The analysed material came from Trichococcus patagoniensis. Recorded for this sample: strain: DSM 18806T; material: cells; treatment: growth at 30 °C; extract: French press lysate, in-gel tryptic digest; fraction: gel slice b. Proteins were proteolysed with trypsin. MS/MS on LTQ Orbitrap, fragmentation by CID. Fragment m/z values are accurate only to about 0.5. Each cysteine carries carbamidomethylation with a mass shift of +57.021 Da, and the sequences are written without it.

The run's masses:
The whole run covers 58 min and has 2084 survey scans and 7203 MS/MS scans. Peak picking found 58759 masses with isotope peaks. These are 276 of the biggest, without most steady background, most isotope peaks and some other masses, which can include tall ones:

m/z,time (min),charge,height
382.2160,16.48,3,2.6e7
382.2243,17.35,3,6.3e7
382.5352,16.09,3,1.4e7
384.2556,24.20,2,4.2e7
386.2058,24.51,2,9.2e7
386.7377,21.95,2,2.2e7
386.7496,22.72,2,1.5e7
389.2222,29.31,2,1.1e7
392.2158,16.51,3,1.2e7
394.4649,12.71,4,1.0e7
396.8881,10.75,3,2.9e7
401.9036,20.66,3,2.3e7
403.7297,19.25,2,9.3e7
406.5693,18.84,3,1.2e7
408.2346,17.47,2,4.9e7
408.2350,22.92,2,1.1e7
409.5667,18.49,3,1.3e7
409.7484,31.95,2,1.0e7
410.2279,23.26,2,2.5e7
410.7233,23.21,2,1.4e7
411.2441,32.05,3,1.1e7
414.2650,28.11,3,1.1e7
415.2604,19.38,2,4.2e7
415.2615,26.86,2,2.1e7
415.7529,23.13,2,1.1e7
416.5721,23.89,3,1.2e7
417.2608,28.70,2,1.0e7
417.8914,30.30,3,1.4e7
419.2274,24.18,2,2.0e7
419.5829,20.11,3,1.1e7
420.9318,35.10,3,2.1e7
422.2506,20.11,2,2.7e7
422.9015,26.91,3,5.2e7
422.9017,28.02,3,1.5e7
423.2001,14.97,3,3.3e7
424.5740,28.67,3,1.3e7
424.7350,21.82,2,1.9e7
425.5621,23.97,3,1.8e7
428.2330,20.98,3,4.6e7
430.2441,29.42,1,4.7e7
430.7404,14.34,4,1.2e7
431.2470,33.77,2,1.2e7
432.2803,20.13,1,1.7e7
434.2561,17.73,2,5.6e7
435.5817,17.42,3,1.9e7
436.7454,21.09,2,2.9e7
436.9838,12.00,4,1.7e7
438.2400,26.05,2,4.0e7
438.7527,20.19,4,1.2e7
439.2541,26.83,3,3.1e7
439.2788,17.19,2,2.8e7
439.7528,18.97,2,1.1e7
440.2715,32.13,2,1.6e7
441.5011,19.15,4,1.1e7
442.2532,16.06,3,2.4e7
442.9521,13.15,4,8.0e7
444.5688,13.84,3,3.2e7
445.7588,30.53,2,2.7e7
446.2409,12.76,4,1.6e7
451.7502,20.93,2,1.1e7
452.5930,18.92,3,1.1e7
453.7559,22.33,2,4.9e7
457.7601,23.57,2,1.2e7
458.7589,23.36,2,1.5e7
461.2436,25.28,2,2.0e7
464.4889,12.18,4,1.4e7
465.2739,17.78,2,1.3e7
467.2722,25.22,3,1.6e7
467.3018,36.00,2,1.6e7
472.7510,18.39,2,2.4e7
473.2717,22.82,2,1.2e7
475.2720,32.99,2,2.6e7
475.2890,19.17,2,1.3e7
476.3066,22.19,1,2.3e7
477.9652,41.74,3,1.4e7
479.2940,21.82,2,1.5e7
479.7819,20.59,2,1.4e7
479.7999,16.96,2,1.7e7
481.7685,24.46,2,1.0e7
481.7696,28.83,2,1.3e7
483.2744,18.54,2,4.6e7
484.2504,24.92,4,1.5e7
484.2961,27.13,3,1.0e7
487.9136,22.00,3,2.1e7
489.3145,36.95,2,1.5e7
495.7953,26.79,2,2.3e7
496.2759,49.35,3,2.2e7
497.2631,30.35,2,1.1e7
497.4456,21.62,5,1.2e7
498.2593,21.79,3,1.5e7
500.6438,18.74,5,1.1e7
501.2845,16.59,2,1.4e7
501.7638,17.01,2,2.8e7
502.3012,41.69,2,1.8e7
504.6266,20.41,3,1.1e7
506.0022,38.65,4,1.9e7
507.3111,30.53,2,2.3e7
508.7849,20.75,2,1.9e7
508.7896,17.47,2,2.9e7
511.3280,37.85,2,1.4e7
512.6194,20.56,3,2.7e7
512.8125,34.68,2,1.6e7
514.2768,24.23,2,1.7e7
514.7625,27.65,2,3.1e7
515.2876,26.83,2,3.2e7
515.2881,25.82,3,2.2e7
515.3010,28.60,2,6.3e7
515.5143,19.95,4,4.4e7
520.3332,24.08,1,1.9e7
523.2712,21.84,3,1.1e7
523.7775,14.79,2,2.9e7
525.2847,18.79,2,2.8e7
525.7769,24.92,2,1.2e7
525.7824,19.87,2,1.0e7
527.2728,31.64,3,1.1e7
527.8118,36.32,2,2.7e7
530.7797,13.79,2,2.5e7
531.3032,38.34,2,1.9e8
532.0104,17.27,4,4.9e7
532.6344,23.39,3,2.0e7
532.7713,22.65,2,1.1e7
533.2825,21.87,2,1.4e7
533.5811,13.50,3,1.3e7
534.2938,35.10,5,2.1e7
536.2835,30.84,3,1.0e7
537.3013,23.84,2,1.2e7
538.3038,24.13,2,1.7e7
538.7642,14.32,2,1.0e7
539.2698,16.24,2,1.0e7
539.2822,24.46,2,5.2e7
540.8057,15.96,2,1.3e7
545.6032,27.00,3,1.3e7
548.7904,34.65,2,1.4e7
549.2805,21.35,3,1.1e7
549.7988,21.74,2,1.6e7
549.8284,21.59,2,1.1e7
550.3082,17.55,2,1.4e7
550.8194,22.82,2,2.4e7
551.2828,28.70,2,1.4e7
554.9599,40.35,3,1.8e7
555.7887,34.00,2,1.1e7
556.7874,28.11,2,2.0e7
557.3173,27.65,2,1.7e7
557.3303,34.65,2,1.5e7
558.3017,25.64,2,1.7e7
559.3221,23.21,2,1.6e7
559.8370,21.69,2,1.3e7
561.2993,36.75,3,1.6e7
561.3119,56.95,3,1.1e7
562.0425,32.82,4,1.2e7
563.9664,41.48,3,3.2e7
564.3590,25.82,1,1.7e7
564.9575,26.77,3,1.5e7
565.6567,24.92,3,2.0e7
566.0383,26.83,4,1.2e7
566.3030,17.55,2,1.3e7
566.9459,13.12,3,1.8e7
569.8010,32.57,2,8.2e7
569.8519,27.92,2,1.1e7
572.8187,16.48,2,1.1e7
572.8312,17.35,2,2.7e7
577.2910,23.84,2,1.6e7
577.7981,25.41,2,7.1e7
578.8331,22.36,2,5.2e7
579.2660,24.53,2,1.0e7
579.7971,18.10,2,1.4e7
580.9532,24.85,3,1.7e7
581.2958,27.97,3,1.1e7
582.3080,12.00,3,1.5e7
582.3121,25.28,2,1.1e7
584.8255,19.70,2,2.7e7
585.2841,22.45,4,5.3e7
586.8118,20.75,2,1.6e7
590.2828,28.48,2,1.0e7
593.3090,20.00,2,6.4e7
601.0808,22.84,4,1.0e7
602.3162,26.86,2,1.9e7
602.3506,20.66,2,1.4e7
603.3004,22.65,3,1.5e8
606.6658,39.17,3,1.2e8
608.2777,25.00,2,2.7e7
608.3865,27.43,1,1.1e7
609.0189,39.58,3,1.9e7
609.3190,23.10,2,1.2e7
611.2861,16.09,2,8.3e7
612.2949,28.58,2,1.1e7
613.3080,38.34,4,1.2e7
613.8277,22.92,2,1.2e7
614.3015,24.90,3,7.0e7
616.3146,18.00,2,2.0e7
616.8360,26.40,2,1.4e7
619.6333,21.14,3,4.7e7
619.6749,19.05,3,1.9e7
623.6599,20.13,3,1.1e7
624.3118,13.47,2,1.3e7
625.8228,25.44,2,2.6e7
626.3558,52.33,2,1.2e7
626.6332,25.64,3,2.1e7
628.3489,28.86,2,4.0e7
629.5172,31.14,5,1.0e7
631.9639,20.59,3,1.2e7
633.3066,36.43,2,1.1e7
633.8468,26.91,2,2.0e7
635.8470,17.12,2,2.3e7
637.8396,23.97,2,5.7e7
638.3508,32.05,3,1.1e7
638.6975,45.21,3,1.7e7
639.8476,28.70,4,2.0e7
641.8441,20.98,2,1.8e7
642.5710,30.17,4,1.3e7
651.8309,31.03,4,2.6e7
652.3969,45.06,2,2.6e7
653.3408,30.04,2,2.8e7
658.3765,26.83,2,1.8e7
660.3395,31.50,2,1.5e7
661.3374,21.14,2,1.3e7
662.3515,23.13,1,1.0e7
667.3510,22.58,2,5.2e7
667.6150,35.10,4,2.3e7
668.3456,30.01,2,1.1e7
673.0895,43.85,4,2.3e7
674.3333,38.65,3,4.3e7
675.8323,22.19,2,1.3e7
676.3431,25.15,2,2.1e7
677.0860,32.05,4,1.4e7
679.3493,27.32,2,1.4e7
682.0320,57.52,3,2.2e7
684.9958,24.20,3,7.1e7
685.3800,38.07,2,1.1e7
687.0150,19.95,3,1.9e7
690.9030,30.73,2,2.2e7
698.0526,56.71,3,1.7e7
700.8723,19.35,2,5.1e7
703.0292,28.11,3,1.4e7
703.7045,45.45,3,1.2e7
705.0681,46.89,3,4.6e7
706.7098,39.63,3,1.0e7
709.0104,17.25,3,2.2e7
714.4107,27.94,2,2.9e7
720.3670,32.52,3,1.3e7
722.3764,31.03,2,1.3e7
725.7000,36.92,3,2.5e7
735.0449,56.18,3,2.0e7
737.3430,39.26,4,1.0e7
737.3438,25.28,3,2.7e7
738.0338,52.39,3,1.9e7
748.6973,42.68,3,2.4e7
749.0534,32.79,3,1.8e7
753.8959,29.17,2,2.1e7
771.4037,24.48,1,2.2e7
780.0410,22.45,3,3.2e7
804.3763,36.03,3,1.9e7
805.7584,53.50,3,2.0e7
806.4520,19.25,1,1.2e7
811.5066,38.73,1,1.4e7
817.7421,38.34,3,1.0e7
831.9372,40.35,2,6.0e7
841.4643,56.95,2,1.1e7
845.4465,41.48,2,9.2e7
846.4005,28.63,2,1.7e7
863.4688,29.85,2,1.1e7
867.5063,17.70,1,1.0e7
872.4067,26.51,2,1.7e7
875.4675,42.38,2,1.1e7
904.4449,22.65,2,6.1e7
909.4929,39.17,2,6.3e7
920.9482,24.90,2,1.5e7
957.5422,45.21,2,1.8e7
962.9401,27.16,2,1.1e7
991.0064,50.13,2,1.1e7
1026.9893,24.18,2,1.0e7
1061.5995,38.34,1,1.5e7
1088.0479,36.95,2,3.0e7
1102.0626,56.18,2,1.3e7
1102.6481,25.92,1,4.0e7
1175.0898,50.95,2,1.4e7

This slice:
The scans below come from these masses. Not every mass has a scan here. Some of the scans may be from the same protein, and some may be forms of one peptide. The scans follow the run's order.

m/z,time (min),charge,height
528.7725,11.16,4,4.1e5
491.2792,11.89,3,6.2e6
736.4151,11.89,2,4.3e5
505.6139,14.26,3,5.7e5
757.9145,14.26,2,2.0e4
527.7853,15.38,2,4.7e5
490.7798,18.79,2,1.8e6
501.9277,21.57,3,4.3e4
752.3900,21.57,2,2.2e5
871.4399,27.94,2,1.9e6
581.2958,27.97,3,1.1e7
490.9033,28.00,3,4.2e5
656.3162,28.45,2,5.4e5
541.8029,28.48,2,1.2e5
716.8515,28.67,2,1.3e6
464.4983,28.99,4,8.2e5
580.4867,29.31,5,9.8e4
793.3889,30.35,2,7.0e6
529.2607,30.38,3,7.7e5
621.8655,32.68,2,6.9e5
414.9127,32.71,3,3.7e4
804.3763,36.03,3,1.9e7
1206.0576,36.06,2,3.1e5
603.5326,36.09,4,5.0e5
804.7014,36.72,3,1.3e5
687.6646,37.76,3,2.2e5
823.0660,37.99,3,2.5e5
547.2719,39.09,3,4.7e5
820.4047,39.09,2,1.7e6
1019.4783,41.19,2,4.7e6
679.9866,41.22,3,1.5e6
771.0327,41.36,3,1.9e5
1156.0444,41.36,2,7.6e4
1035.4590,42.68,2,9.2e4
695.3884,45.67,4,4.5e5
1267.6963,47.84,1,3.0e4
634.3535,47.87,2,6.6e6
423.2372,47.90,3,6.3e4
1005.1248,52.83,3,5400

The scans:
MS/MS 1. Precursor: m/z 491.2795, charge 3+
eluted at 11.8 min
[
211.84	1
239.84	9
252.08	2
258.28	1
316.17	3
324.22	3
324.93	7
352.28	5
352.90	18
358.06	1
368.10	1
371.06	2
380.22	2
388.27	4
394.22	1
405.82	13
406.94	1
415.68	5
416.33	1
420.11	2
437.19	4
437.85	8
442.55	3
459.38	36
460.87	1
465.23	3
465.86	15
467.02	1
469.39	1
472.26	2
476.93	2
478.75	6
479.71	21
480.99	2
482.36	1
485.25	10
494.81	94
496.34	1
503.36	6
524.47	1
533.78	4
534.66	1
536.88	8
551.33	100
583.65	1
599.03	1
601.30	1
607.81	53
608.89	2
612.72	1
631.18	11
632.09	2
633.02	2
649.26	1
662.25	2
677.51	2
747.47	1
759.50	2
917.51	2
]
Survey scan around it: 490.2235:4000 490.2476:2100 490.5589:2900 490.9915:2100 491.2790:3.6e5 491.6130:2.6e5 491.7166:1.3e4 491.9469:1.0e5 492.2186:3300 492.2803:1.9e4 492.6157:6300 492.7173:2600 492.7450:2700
Ranked matches:
#1 EQIIASAKKDNVR (prob. 99%)
Fragment matches: 316.17 is y5++, 380.22 is y6++, 388.27 is y3, 405.82 is y11+++, 415.68 is y7++, 459.38 is y8++, 485.25 is b9++ or y4-H2O, 494.81 is y9++, 503.36 is y4, 533.78 is b10-H2O++, 551.33 is y10++, 607.81 is y11++, 631.18 is y5, 632.09 is y5 isotope, 759.50 is y6

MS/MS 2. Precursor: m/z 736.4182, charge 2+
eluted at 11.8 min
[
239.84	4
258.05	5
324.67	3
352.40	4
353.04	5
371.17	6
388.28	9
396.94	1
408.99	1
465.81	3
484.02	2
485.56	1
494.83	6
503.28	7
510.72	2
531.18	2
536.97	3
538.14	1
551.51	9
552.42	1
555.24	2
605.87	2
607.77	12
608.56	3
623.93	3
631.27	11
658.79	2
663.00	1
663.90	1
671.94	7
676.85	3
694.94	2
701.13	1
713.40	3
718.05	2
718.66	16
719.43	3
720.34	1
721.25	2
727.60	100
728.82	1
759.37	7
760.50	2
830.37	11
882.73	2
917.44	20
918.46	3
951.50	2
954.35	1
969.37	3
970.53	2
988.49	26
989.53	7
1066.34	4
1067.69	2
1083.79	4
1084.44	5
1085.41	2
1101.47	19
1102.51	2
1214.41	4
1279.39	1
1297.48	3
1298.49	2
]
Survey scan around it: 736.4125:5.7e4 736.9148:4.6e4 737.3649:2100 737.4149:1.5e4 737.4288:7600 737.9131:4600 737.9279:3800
Same neutral mass as scan 1, at another charge and at about the same time. Recurring here: that scan's y3, y4, y5, y6, y9++, y10++ and y11++.
Ranked matches:
#1 EQIIASAKKDNVR (prob. 99%)
Fragment matches: 258.05 is b2, 353.04 is b3-H2O, 388.28 is y3, 494.83 is y9++, 503.28 is y4, 551.51 is y10++, 607.77 is y11++, 631.27 is y5, 671.94 is y12++, 713.40 is b7, 727.60 is parent-H2O++, 759.37 is y6, 760.50 is y6 isotope, 830.37 is y7, 917.44 is y8, 918.46 is y8 isotope, 969.37 is b9, 988.49 is y9, 989.53 is y9 isotope, 1101.47 is y10, 1102.51 is y10 isotope

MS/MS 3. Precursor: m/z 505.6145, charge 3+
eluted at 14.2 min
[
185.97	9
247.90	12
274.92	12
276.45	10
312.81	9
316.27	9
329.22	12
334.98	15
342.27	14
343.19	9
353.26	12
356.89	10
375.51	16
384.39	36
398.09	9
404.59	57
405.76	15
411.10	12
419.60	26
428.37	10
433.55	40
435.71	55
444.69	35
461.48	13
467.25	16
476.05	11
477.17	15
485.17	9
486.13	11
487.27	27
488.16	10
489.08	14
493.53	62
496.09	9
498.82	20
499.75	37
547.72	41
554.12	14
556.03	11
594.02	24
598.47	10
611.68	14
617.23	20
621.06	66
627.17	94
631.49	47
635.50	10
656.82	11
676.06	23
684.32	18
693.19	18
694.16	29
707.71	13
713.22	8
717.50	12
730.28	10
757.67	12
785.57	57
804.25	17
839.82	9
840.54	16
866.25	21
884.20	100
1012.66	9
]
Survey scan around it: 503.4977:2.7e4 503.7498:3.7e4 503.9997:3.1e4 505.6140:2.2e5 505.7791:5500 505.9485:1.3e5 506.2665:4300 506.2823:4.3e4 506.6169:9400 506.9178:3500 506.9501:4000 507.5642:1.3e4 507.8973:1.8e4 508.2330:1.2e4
Ranked matches:
#1 GGNRLEGTVKVEGAK (prob. 98%)
Fragment matches: 316.27 is y6++, 384.39 is b8-H2O++, 433.55 is b13+++, 444.69 is y9++, 499.75 is parent-H2O+++, 621.06 is b12++, 627.17 is b6, 631.49 is y6, 676.06 is b14-H2O++, 684.32 is b7, 785.57 is b8, 1012.66 is b10

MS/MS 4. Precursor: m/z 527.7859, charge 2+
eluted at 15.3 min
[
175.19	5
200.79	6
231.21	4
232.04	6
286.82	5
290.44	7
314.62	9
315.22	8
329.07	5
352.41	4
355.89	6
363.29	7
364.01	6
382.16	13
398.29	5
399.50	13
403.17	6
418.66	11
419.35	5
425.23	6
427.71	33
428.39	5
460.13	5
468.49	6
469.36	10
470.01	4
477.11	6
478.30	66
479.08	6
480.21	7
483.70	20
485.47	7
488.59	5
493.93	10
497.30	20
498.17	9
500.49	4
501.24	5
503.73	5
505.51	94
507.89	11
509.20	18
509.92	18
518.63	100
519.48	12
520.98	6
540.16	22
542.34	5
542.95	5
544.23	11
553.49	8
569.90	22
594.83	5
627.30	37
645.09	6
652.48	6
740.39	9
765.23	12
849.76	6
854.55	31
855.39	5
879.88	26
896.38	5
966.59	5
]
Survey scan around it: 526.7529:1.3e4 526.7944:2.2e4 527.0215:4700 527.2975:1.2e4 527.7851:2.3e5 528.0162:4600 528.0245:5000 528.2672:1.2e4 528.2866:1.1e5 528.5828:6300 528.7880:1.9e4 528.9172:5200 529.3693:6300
Ranked matches:
#1 VTNLSHLDR (prob. 99%)
Fragment matches: 175.19 is y1, 314.62 is y5++, 315.22 is b3, 403.17 is y3, 418.66 is y7-H2O++, 427.71 is y7++, 469.36 is y8-H2O++, 478.30 is y8++, 497.30 is b5-H2O, 498.17 is b5-H2O isotope, 518.63 is parent-H2O++, 540.16 is y4, 627.30 is y5, 652.48 is b6, 740.39 is y6, 765.23 is b7, 854.55 is y7, 855.39 is y7 isotope

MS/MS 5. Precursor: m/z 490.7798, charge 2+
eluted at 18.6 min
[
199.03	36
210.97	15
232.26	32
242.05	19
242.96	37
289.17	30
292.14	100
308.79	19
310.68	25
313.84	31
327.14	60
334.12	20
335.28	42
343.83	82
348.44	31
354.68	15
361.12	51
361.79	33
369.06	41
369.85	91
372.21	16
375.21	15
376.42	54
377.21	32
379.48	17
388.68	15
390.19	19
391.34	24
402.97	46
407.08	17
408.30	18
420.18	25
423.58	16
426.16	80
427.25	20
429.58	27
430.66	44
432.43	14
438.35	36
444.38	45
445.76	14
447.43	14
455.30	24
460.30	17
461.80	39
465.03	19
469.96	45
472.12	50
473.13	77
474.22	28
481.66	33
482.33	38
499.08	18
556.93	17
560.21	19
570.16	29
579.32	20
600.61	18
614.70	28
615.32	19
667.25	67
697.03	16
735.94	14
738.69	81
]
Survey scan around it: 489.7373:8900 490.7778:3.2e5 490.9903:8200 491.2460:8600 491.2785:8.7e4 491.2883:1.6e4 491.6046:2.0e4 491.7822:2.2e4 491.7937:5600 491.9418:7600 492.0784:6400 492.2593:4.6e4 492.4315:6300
Ranked matches:
#1 LEAPAPINR (prob. 75%)
#2 something else (prob. 25%)
Fragment matches: 242.96 is b2, 289.17 is y2, 369.85 is y7++, 481.66 is parent-H2O++, 499.08 is y4, 570.16 is y5, 579.32 is b6, 667.25 is y6

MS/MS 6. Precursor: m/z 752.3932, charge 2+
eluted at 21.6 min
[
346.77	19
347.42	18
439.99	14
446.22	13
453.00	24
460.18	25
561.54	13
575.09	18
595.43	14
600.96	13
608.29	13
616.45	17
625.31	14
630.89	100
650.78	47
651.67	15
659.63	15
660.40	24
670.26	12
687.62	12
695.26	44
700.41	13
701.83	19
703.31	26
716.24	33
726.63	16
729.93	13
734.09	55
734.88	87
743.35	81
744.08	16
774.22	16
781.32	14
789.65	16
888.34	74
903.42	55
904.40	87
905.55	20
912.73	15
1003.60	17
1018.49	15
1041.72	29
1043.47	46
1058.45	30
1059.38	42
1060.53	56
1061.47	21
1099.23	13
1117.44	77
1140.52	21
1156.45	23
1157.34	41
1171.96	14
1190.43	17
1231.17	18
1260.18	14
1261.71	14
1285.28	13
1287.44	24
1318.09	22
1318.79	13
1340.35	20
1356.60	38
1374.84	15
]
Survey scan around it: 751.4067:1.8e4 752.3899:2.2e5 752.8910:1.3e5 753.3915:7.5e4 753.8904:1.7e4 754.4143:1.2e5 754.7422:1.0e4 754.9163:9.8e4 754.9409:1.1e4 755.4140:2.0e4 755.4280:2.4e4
Ranked matches:
#1 NASNTQNNTIVSLK (prob. 99%)
Fragment matches: 446.22 is y4, 460.18 is a5, 660.40 is y6, 695.26 is y13++, 743.35 is parent-H2O++, 774.22 is y7, 888.34 is y8, 1058.45 is b10, 1117.44 is y10, 1157.34 is b11, 1318.79 is y12

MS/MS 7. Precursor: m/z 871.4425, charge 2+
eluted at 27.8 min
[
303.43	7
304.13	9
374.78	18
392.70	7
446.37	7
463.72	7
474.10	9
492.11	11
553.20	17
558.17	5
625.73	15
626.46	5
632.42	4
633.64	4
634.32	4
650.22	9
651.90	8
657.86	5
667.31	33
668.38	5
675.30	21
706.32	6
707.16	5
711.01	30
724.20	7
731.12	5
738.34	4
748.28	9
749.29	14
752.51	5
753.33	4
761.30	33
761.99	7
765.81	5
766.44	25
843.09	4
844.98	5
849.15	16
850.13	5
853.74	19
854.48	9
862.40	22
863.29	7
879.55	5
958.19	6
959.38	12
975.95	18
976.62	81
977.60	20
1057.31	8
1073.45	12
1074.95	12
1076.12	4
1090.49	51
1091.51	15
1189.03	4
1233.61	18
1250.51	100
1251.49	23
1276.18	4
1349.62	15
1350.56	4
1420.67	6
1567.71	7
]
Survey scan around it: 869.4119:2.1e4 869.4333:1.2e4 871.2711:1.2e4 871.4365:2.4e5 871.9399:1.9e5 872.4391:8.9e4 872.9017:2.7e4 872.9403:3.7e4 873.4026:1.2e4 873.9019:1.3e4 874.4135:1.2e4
Ranked matches:
#1 GYTAVCNPIVNSYKR (prob. 99%)
Fragment matches: 304.13 is b3-H2O, 474.10 is b5-H2O, 492.11 is b5, 553.20 is y4, 625.73 is y10++, 634.32 is b6-H2O, 650.22 is y5-NH3, 667.31 is y5, 668.38 is y5 isotope, 675.30 is y11++, 711.01 is y12++, 738.34 is a7, 748.28 is b7-H2O or y6-H2O, 749.29 is b7-NH3 or y6-NH3, 761.30 is y13++, 766.44 is y6, 843.09 is y14++, 879.55 is y7, 959.38 is b9-NH3 or y8-NH3, 976.62 is y8, 977.60 is y8 isotope, 1057.31 is b10-H2O, 1073.45 is y9-NH3, 1090.49 is y9, 1091.51 is y9 isotope, 1233.61 is y10-NH3, 1250.51 is y10, 1251.49 is y10 isotope, 1349.62 is y11, 1350.56 is y11 isotope, 1420.67 is y12, 1567.71 is b14

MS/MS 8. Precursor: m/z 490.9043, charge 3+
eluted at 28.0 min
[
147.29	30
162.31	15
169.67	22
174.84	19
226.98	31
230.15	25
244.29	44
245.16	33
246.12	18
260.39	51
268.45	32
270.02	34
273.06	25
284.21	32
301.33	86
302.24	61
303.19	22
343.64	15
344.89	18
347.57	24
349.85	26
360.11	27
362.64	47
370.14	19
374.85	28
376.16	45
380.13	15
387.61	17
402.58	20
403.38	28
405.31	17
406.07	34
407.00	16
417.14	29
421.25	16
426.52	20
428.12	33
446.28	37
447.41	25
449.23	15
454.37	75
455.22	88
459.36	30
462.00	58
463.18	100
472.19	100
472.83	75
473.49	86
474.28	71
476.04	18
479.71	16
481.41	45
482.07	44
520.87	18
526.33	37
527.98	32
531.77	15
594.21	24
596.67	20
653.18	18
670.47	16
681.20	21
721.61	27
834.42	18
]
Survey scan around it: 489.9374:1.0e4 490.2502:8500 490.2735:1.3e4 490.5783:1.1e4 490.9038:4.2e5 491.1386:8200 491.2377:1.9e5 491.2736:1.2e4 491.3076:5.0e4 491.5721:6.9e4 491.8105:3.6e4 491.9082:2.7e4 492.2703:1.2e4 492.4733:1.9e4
Ranked matches: unknown

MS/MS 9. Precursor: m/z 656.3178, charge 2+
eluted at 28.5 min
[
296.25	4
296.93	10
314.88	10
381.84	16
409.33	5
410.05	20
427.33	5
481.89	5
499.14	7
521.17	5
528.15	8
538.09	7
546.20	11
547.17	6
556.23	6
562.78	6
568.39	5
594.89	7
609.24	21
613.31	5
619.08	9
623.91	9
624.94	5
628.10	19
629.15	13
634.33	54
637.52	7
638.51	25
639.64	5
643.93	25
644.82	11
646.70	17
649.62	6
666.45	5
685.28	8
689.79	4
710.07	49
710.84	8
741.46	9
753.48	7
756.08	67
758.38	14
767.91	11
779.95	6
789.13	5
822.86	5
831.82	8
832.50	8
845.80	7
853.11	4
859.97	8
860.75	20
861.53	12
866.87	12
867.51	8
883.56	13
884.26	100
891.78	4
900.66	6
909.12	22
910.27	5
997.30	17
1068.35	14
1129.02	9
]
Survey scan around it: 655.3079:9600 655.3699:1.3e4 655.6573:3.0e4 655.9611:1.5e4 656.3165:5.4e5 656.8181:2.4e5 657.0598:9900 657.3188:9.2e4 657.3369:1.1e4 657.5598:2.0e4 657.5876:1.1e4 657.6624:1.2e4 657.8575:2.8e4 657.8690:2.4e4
Ranked matches:
#1 ENAIQFM(ox)DSLK (prob. 99%)
Fragment matches: 296.93 is b3-H2O, 314.88 is b3, 410.05 is b4-H2O, 499.14 is y8++, 528.15 is a5, 538.09 is b5-H2O, 556.23 is b5, 609.24 is y5, 685.28 is b6-H2O, 756.08 is y6, 884.26 is y7, 997.30 is y8, 1068.35 is y9

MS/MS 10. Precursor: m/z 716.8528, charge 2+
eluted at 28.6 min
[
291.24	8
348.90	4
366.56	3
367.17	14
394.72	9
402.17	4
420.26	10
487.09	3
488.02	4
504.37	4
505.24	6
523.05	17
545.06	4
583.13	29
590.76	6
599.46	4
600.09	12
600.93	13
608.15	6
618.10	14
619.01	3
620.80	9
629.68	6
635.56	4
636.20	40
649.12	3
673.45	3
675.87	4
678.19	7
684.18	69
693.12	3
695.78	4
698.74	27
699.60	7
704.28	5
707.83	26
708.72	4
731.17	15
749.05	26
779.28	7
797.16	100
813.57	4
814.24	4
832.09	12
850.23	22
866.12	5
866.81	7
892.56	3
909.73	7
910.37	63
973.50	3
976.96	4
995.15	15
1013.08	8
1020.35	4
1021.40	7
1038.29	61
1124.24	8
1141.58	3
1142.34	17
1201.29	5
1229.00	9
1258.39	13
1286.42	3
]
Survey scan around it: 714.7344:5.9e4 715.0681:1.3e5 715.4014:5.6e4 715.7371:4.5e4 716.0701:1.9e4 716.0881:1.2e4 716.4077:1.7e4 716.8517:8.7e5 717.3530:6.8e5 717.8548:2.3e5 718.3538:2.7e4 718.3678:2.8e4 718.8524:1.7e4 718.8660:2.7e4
Ranked matches:
#1 SSGYQILTYESGK (prob. 99%)
Fragment matches: 291.24 is y3, 367.17 is a4, 394.72 is b4, 420.26 is y4, 523.05 is b5, 583.13 is y5, 608.15 is a6, 618.10 is b6-H2O, 620.80 is y11-H2O++, 629.68 is y11++, 636.20 is b6, 684.18 is y6, 707.83 is parent-H2O++, 731.17 is b7-H2O, 749.05 is b7, 779.28 is y7-H2O, 797.16 is y7, 832.09 is b8-H2O, 850.23 is b8, 910.37 is y8, 995.15 is b9-H2O, 1013.08 is b9, 1020.35 is y9-H2O, 1021.40 is y9-NH3, 1038.29 is y9, 1124.24 is b10-H2O, 1142.34 is b10, 1258.39 is y11, 1286.42 is b12

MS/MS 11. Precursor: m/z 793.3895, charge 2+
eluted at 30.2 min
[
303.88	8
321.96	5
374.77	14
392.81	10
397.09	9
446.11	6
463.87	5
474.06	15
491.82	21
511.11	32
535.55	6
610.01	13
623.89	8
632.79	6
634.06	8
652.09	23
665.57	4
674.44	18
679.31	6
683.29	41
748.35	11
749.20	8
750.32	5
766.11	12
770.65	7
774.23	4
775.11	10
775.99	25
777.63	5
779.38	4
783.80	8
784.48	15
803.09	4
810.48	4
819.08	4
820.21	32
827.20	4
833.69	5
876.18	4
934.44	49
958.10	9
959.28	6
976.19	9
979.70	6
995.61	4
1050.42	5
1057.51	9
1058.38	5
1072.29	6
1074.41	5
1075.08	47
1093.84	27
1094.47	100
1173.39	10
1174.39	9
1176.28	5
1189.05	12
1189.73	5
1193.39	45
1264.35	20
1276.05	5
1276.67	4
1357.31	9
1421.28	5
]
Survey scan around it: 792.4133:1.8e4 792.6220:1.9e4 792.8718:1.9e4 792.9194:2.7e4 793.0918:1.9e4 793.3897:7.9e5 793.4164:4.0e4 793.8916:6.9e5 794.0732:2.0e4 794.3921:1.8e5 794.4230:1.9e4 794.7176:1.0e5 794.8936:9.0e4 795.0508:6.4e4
Compared with scan 7, the neutral mass is about 156.11 Da lighter. Shared peaks include that scan's b5. Shifted by that mass: scan 7's y4 to 397.09 (y3 here), y5 to 511.11 (y4 here), y6 to 610.01 (y5 here), y8 to 820.21 (y7 here), y9 to 934.44 (y8 here).
Ranked matches:
#1 GYTAVCNPIVNSYK (prob. 99%)
Fragment matches: 303.88 is b3-H2O, 321.96 is b3, 374.77 is b4-H2O, 392.81 is b4, 397.09 is y3, 463.87 is a5, 474.06 is b5-H2O, 491.82 is b5, 511.11 is y4, 610.01 is y5, 632.79 is y11++, 634.06 is b6-H2O, 652.09 is b6, 683.29 is y12++, 766.11 is b7, 784.48 is parent-H2O++, 803.09 is y7-NH3, 820.21 is y7, 934.44 is y8, 958.10 is b9-H2O, 976.19 is b9, 1075.08 is b10, 1094.47 is y9, 1176.28 is y10-NH3, 1193.39 is y10, 1264.35 is y11, 1421.28 is b13-H2O

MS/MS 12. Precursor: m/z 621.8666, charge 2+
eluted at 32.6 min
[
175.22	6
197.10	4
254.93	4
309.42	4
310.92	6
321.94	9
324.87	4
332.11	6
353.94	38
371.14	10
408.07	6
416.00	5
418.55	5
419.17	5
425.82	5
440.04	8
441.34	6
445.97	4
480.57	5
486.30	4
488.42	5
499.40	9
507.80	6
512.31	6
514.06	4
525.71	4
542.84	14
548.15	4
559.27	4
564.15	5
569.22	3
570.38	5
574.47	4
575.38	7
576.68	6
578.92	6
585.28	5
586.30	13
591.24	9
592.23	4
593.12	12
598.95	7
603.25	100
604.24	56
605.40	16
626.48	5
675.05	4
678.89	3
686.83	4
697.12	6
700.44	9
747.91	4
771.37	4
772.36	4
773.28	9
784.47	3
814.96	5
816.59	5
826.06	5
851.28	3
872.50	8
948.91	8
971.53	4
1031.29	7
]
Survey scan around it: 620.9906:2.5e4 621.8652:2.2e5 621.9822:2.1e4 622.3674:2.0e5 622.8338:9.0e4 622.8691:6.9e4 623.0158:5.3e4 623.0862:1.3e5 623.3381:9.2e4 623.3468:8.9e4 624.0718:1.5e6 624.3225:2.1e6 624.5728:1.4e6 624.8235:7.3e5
Ranked matches:
#1 ASIVVM(ox)GPLLAR (prob. 90%)
Fragment matches: 175.22 is y1, 371.14 is b4, 542.84 is y10++, 569.22 is y5, 586.30 is y11++, 626.48 is y6, 771.37 is b8, 773.28 is y7, 872.50 is y8, 971.53 is y9

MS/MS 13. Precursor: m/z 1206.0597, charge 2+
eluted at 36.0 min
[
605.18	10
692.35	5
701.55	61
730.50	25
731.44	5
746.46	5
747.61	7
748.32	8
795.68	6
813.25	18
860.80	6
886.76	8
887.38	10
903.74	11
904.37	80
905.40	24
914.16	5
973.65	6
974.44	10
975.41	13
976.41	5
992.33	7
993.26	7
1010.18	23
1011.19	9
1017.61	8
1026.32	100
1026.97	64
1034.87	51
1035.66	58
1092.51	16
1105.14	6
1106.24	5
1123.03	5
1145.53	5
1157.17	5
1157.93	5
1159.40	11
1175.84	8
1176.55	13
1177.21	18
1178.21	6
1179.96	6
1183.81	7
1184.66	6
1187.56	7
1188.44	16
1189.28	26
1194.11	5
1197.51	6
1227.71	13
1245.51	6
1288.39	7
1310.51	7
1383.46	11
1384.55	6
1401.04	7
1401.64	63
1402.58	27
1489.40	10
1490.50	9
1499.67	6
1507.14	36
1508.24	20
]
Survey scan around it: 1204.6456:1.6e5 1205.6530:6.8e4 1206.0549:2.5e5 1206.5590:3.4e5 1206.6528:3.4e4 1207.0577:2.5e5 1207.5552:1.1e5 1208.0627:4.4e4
Ranked matches:
#1 LNDQGGYFDLAPTDLGENCRR (prob. 90%)
Fragment matches: 605.18 is y4, 701.55 is y12++, 748.32 is b7, 887.38 is y7-NH3, 904.37 is y7, 905.40 is y7 isotope, 992.33 is b9-H2O, 1010.18 is b9, 1011.19 is b9 isotope, 1034.87 is y18++, 1092.51 is y19++, 1176.55 is b11-H2O, 1288.39 is y11, 1401.64 is y12, 1402.58 is y12 isotope, 1499.67 is y13-NH3

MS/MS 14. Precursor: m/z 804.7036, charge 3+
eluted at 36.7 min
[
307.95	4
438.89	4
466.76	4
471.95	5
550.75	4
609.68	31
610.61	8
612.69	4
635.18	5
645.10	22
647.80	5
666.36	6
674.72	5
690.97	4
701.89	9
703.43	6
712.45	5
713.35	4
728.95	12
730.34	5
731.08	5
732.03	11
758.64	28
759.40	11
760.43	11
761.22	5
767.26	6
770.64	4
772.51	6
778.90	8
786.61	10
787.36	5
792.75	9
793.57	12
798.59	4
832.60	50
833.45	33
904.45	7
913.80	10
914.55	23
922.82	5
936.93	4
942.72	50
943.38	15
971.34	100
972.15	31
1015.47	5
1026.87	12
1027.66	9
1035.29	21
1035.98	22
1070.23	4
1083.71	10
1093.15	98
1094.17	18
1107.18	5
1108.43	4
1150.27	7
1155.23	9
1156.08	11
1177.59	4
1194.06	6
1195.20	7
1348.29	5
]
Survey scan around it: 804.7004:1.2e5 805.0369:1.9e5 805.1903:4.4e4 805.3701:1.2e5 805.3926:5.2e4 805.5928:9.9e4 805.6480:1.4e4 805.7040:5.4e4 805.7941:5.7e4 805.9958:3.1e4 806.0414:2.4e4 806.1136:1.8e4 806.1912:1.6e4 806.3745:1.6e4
Ranked matches:
#1 LNDQGGYFDLAPTDLGEN(deam)CRR (prob. 75%)
#2 something else (prob. 25%)
Fragment matches: 609.68 is y10++, 645.10 is y11++, 701.89 is y12++, 728.95 is y19+++, 730.34 is b7-H2O, 832.60 is y14++, 914.55 is y15++, 942.72 is y16++, 971.34 is y17++, 1026.87 is y18-H2O++ or y18-NH3++, 1035.29 is y18++, 1093.15 is y19++, 1150.27 is y20++

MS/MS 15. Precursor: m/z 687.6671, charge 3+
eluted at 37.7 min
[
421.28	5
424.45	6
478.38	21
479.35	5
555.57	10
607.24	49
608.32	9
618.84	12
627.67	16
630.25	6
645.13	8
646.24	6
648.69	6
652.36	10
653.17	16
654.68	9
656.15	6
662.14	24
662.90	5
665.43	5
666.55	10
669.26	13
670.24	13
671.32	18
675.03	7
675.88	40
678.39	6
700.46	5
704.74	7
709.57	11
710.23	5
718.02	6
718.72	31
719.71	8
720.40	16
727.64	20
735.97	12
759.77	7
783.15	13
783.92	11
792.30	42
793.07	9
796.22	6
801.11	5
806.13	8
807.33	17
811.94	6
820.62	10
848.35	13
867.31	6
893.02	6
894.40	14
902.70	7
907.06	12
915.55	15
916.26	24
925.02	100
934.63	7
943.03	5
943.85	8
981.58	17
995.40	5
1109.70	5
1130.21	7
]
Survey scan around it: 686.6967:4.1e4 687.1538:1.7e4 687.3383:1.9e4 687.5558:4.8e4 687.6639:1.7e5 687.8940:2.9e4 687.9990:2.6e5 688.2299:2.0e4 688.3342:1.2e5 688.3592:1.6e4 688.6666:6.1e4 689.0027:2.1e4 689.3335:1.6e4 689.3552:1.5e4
Ranked matches:
#1 VLDNKM(ox)MFDGSSIEGFVR (prob. 55%)
#2 VLDNKMM(ox)FDGSSIEGFVR (prob. 40%)
Fragment matches (first sequence): 421.28 is y3, 555.57 is b9++, 607.24 is y5, 608.32 is y5 isotope, 618.84 is b11-H2O++, 627.67 is b11++, 654.68 is y17+++, 671.32 is b12++, 718.72 is b13-H2O++, 720.40 is y6, 727.64 is b13++, 792.30 is b14++, 807.33 is y7, 848.35 is b7, 867.31 is y15++, 894.40 is y8, 925.02 is y16++, 943.85 is b17++, 981.58 is y17++, 995.40 is b8

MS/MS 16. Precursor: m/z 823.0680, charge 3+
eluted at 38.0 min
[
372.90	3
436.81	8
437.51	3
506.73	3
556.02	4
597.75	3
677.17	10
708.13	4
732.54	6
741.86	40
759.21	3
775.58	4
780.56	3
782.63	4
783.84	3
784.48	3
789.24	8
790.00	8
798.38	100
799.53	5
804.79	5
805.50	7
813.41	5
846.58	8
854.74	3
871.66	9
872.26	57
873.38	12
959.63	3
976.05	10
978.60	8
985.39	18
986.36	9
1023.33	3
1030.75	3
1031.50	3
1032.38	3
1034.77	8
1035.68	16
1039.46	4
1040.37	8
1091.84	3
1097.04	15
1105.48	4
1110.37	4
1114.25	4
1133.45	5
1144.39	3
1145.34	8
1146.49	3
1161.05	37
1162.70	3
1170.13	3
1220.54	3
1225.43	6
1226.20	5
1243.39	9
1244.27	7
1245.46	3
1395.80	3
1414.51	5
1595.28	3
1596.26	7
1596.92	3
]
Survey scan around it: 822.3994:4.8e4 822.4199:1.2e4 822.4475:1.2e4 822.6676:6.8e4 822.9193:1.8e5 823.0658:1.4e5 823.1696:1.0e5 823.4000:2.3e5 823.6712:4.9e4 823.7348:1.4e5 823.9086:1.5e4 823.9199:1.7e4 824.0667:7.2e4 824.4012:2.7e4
Ranked matches:
#1 RFGIECTFVDQELPEEEIQK (prob. 99%)
Fragment matches: 436.81 is y7++, 677.17 is b11++, 741.86 is b12++, 775.58 is y6, 789.24 is b13-H2O++, 798.38 is b13++, 872.26 is y7, 873.38 is y7 isotope, 976.05 is b16++, 985.39 is y8, 986.36 is y8 isotope, 1040.37 is b17++, 1097.04 is b18++, 1110.37 is b9, 1161.05 is b19++, 1225.43 is b10

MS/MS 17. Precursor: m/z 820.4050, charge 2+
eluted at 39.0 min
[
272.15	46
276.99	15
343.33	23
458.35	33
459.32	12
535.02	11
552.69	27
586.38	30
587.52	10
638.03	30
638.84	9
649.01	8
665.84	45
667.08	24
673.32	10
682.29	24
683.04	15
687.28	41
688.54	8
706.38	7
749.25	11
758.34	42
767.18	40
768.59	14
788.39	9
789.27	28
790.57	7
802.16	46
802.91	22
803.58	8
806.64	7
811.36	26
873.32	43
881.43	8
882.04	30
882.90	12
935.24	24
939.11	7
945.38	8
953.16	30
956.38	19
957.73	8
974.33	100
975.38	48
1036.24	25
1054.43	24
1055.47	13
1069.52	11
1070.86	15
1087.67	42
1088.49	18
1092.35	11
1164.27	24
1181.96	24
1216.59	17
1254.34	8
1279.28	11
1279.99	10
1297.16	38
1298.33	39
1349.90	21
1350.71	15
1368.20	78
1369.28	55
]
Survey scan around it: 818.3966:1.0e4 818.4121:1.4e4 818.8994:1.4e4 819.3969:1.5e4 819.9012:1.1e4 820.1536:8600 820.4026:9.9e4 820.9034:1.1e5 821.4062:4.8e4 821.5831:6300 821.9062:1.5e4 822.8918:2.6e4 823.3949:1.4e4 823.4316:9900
Ranked matches:
#1 YLFELTDATQDAPR (prob. 99%)
Fragment matches: 272.15 is y2, 276.99 is b2, 343.33 is y3, 458.35 is y4, 459.32 is y4 isotope, 586.38 is y5, 587.52 is y5 isotope, 682.29 is y12++, 687.28 is y6, 749.25 is b6-H2O, 758.34 is y7, 767.18 is b6, 811.36 is parent-H2O++, 873.32 is y8, 935.24 is b8-H2O, 953.16 is b8, 956.38 is y9-H2O, 974.33 is y9, 975.38 is y9 isotope, 1054.43 is b9, 1055.47 is b9 isotope, 1069.52 is y10-H2O, 1087.67 is y10, 1088.49 is y10 isotope, 1216.59 is y11

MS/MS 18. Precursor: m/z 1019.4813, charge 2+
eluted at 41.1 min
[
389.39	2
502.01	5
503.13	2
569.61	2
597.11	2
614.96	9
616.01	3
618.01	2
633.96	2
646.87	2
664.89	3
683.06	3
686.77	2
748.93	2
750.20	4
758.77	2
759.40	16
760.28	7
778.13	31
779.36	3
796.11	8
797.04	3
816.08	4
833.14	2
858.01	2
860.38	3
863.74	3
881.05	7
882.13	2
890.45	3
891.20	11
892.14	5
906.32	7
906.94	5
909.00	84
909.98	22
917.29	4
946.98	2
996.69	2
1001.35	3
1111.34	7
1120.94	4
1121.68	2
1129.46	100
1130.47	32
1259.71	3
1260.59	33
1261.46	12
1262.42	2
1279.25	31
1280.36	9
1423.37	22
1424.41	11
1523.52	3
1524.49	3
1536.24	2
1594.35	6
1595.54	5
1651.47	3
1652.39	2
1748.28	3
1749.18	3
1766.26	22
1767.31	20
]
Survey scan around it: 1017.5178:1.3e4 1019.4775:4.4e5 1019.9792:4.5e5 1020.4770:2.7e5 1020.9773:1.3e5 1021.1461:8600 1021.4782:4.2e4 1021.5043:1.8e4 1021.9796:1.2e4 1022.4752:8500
Ranked matches:
#1 LICDIYMPDGTPFAGDPR (prob. 99%)
Fragment matches: 502.01 is b4, 503.13 is b4 isotope, 597.11 is b5-H2O, 614.96 is b5, 616.01 is b5 isotope, 750.20 is a6, 759.40 is y7 or y14-H2O++, 778.13 is b6, 860.38 is y8, 881.05 is a7, 891.20 is b7-H2O, 892.14 is b7-H2O isotope, 906.32 is y16++, 909.00 is b7, 909.98 is b7 isotope, 917.29 is y9, 1111.34 is y11-H2O, 1129.46 is y11, 1130.47 is y11 isotope, 1260.59 is y12, 1261.46 is y12 isotope, 1279.25 is b11, 1280.36 is b11 isotope, 1423.37 is y13, 1424.41 is y13 isotope, 1523.52 is b13, 1524.49 is b13 isotope, 1594.35 is b14, 1595.54 is b14 isotope

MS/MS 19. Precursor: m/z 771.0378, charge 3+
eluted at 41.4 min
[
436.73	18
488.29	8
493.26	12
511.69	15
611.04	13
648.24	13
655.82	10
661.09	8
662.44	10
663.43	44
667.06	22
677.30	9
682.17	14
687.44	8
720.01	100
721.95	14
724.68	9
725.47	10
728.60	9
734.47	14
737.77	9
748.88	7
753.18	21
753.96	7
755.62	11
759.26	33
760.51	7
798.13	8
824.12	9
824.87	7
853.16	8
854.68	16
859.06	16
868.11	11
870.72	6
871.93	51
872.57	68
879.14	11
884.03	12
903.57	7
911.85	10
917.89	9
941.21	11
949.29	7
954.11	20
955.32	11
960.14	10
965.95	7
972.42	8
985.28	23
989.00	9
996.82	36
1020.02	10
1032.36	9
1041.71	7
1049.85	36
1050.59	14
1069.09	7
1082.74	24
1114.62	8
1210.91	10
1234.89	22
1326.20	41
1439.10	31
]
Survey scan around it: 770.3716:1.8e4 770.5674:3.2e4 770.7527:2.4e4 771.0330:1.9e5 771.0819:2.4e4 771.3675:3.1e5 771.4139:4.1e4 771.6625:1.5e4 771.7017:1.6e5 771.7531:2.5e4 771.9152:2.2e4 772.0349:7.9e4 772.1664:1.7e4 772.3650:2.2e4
Compared with scan 16, the neutral mass is about 156.09 Da lighter. The peaks in common include scan 16's y7++ and y8. Shifted by that mass, divided by the ion's charge: that scan's b9 to 954.11 (b8 here), b10 to 1069.09 (b9 here), b12++ to 663.43 (b11++ here), b13++ to 720.01 (b12++ here).
Ranked matches:
#1 FGIECTFVDQELPEEEIQK (prob. 90%)
Fragment matches: 436.73 is y7++, 493.26 is y8++, 663.43 is b11++, 720.01 is b12++, 728.60 is y12++, 824.12 is b14-H2O++, 853.16 is y14++, 954.11 is b8, 985.28 is y8, 1069.09 is b9, 1082.74 is b18++ or y18++, 1326.20 is b11

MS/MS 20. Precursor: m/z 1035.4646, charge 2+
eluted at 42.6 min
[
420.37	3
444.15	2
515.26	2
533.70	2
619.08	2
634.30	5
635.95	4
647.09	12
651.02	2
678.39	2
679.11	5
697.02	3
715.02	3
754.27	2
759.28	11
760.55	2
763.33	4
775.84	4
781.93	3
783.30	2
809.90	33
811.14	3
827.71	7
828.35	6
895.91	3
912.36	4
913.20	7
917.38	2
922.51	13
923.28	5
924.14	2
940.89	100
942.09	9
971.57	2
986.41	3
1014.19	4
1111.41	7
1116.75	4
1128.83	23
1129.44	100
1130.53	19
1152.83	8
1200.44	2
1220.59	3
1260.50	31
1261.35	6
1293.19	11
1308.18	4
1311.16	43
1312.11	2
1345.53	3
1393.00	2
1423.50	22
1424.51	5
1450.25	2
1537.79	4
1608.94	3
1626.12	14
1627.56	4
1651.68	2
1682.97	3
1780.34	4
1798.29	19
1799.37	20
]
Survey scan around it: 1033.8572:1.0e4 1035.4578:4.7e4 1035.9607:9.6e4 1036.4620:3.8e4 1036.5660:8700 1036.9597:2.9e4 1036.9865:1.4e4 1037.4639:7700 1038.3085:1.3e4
Ranked matches: unassigned

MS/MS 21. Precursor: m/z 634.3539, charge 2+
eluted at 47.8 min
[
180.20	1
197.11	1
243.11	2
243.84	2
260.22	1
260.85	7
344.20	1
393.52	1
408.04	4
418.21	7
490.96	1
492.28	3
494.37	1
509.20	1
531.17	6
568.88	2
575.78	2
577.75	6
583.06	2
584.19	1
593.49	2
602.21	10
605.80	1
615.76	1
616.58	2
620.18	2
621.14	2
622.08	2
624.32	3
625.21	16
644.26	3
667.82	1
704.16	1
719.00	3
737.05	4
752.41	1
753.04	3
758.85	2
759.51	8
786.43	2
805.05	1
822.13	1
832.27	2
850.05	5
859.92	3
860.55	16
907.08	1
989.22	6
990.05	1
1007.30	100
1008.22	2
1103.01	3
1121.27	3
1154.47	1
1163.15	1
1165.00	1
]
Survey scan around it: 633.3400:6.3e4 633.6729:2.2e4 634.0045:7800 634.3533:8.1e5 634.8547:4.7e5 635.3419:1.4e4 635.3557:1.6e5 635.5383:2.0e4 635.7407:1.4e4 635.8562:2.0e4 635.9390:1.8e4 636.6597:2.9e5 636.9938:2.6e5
Ranked matches:
#1 LM(ox)FTDILGTIK (prob. 99%)
Fragment matches: 260.85 is b2, 408.04 is b3, 418.21 is y4, 531.17 is y5, 577.75 is y10++, 624.32 is b5, 625.21 is parent-H2O++, 644.26 is y6, 719.00 is b6-H2O, 737.05 is b6, 759.51 is y7, 832.27 is b7-H2O, 860.55 is y8, 1007.30 is y9, 1121.27 is b10

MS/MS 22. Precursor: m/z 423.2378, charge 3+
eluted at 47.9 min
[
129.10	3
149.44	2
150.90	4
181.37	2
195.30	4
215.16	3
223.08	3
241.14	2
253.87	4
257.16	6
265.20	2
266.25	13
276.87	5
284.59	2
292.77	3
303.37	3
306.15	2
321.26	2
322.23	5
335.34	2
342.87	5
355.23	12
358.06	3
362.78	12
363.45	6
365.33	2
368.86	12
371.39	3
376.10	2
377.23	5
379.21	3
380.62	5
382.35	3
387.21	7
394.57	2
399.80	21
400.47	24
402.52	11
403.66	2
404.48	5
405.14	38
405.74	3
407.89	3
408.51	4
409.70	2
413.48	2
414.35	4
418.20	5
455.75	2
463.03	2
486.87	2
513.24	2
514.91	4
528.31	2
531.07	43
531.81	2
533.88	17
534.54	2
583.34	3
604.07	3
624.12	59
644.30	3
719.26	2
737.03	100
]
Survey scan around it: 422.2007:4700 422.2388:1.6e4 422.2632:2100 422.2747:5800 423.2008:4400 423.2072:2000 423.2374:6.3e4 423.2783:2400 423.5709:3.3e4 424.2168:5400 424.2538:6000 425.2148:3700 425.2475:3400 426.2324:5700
Same neutral mass as scan 21, at another charge and at about the same time. The peaks in common include scan 21's b5, b6, y4, y5 and y6.
Ranked matches:
#1 LM(ox)FTDILGTIK (prob. 90%)
Fragment matches: 266.25 is y5++, 368.86 is b6++, 418.20 is y4, 531.07 is y5, 624.12 is b5, 644.30 is y6, 737.03 is b6

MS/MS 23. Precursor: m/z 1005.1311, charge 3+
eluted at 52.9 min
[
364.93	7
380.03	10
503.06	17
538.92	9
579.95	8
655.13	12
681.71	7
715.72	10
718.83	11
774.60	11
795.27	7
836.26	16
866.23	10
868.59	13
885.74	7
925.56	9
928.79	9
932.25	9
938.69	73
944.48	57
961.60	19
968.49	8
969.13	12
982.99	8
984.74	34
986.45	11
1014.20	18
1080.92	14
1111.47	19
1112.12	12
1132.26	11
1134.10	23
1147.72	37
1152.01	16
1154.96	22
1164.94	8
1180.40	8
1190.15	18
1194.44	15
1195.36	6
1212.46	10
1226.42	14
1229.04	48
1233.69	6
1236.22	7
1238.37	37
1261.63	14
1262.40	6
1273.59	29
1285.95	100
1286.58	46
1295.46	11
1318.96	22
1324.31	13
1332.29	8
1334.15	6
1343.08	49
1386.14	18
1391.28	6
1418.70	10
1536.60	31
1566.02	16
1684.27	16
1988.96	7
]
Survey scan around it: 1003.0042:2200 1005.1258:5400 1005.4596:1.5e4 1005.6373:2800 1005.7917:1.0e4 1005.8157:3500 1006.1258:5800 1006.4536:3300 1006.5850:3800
Ranked matches:
#1 EIEVM(ox)SYIQQVTEWEREQYLNM(ox)Y (prob. 90%)
Fragment matches: 1147.72 is b18++, 1154.96 is y17++, 1261.63 is y9, 1285.95 is b20++, 1334.15 is b21-H2O++, 1343.08 is b21++, 1386.14 is y21++

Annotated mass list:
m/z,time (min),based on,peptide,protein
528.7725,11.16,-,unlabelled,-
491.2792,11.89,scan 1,EQIIASAKKDNVR,Glutamine synthetase (A0A2T5IJL2)
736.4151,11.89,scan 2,EQIIASAKKDNVR,Glutamine synthetase (A0A2T5IJL2)
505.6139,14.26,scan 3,GGNRLEGTVKVEGAK,murA
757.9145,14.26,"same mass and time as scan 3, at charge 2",GGNRLEGTVKVEGAK,murA
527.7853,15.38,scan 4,VTNLSHLDR,murA
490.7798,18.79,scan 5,LEAPAPINR (uncertain),"Glutamine synthetase (A0A2T5IJL2), if the peptide is right"
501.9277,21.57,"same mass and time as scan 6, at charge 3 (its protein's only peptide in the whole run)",NASNTQNNTIVSLK,Uncharacterized protein (A0A2T5IM53) (rests on one peptide)
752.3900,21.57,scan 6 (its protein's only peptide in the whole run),NASNTQNNTIVSLK,Uncharacterized protein (A0A2T5IM53) (rests on one peptide)
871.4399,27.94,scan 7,GYTAVCNPIVNSYKR,Glutamine synthetase (A0A2T5IJL2)
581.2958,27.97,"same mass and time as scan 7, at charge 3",GYTAVCNPIVNSYKR,Glutamine synthetase (A0A2T5IJL2)
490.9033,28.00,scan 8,unlabelled,-
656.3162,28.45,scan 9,ENAIQFM(ox)DSLK,O-acetylhomoserine (Thiol)-lyase (A0A2T5IR78)
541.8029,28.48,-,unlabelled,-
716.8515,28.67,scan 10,SSGYQILTYESGK,Zn/Cd-binding protein ZinT (A0A2T5IQG2)
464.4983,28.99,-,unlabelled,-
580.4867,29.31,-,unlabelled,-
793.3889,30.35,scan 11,GYTAVCNPIVNSYK,Glutamine synthetase (A0A2T5IJL2)
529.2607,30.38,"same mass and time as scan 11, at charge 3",GYTAVCNPIVNSYK,Glutamine synthetase (A0A2T5IJL2)
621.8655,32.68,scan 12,ASIVVM(ox)GPLLAR,murA
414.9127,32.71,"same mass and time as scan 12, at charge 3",ASIVVM(ox)GPLLAR,murA
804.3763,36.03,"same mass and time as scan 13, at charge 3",LNDQGGYFDLAPTDLGENCRR,Glutamine synthetase (A0A2T5IJL2)
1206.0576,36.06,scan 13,LNDQGGYFDLAPTDLGENCRR,Glutamine synthetase (A0A2T5IJL2)
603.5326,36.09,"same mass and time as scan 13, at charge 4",LNDQGGYFDLAPTDLGENCRR,Glutamine synthetase (A0A2T5IJL2)
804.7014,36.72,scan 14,LNDQGGYFDLAPTDLGEN(deam)CRR (uncertain),"Glutamine synthetase (A0A2T5IJL2), if the peptide is right"
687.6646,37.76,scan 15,VLDNKM(ox)MFDGSSIEGFVR (site uncertain),Glutamine synthetase (A0A2T5IJL2)
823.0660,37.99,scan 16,RFGIECTFVDQELPEEEIQK,O-acetylhomoserine (Thiol)-lyase (A0A2T5IR78)
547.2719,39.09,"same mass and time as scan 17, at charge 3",YLFELTDATQDAPR,Zn/Cd-binding protein ZinT (A0A2T5IQG2)
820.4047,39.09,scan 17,YLFELTDATQDAPR,Zn/Cd-binding protein ZinT (A0A2T5IQG2)
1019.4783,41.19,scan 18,LICDIYMPDGTPFAGDPR,Glutamine synthetase (A0A2T5IJL2)
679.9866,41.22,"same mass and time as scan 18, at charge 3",LICDIYMPDGTPFAGDPR,Glutamine synthetase (A0A2T5IJL2)
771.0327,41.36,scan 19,FGIECTFVDQELPEEEIQK,O-acetylhomoserine (Thiol)-lyase (A0A2T5IR78)
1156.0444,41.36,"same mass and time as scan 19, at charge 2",FGIECTFVDQELPEEEIQK,O-acetylhomoserine (Thiol)-lyase (A0A2T5IR78)
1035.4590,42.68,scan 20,unlabelled,-
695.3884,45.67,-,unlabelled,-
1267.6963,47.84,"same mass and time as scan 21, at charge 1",LM(ox)FTDILGTIK,Glutamine synthetase (A0A2T5IJL2)
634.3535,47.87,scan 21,LM(ox)FTDILGTIK,Glutamine synthetase (A0A2T5IJL2)
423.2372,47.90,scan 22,LM(ox)FTDILGTIK,Glutamine synthetase (A0A2T5IJL2)
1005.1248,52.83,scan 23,EIEVM(ox)SYIQQVTEWEREQYLNM(ox)Y,Glutamine synthetase (A0A2T5IJL2)

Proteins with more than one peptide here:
- Scans 1, 2, 7, 11, 13, 15, 18, 21, 22 and 23: 8 peptides of Glutamine synthetase (C8U37_111101, A0A2T5IJL2). These scans cover residues 7-19, 23-33, 45-62, 92-109, 150-170, 284-298 and 422-444 of its 444 residues. Scans 5 and 14 may belong here too.
- Scans 3, 4 and 12: 3 peptides of UDP-N-acetylglucosamine 1-carboxyvinyltransferase (murA, A0A2T5IN66). These scans cover residues 8-22, 96-107 and 391-399 of its 437 residues.
- Scans 9, 16 and 19: 3 peptides of O-acetylhomoserine (Thiol)-lyase (C8U37_101176, A0A2T5IR78). These scans cover residues 119-138 and 347-357 of its 430 residues.
- Scans 10 and 17: 2 peptides of Zn/Cd-binding protein ZinT (C8U37_102151, A0A2T5IQG2). These scans cover residues 289-301 and 306-319 of its 375 residues.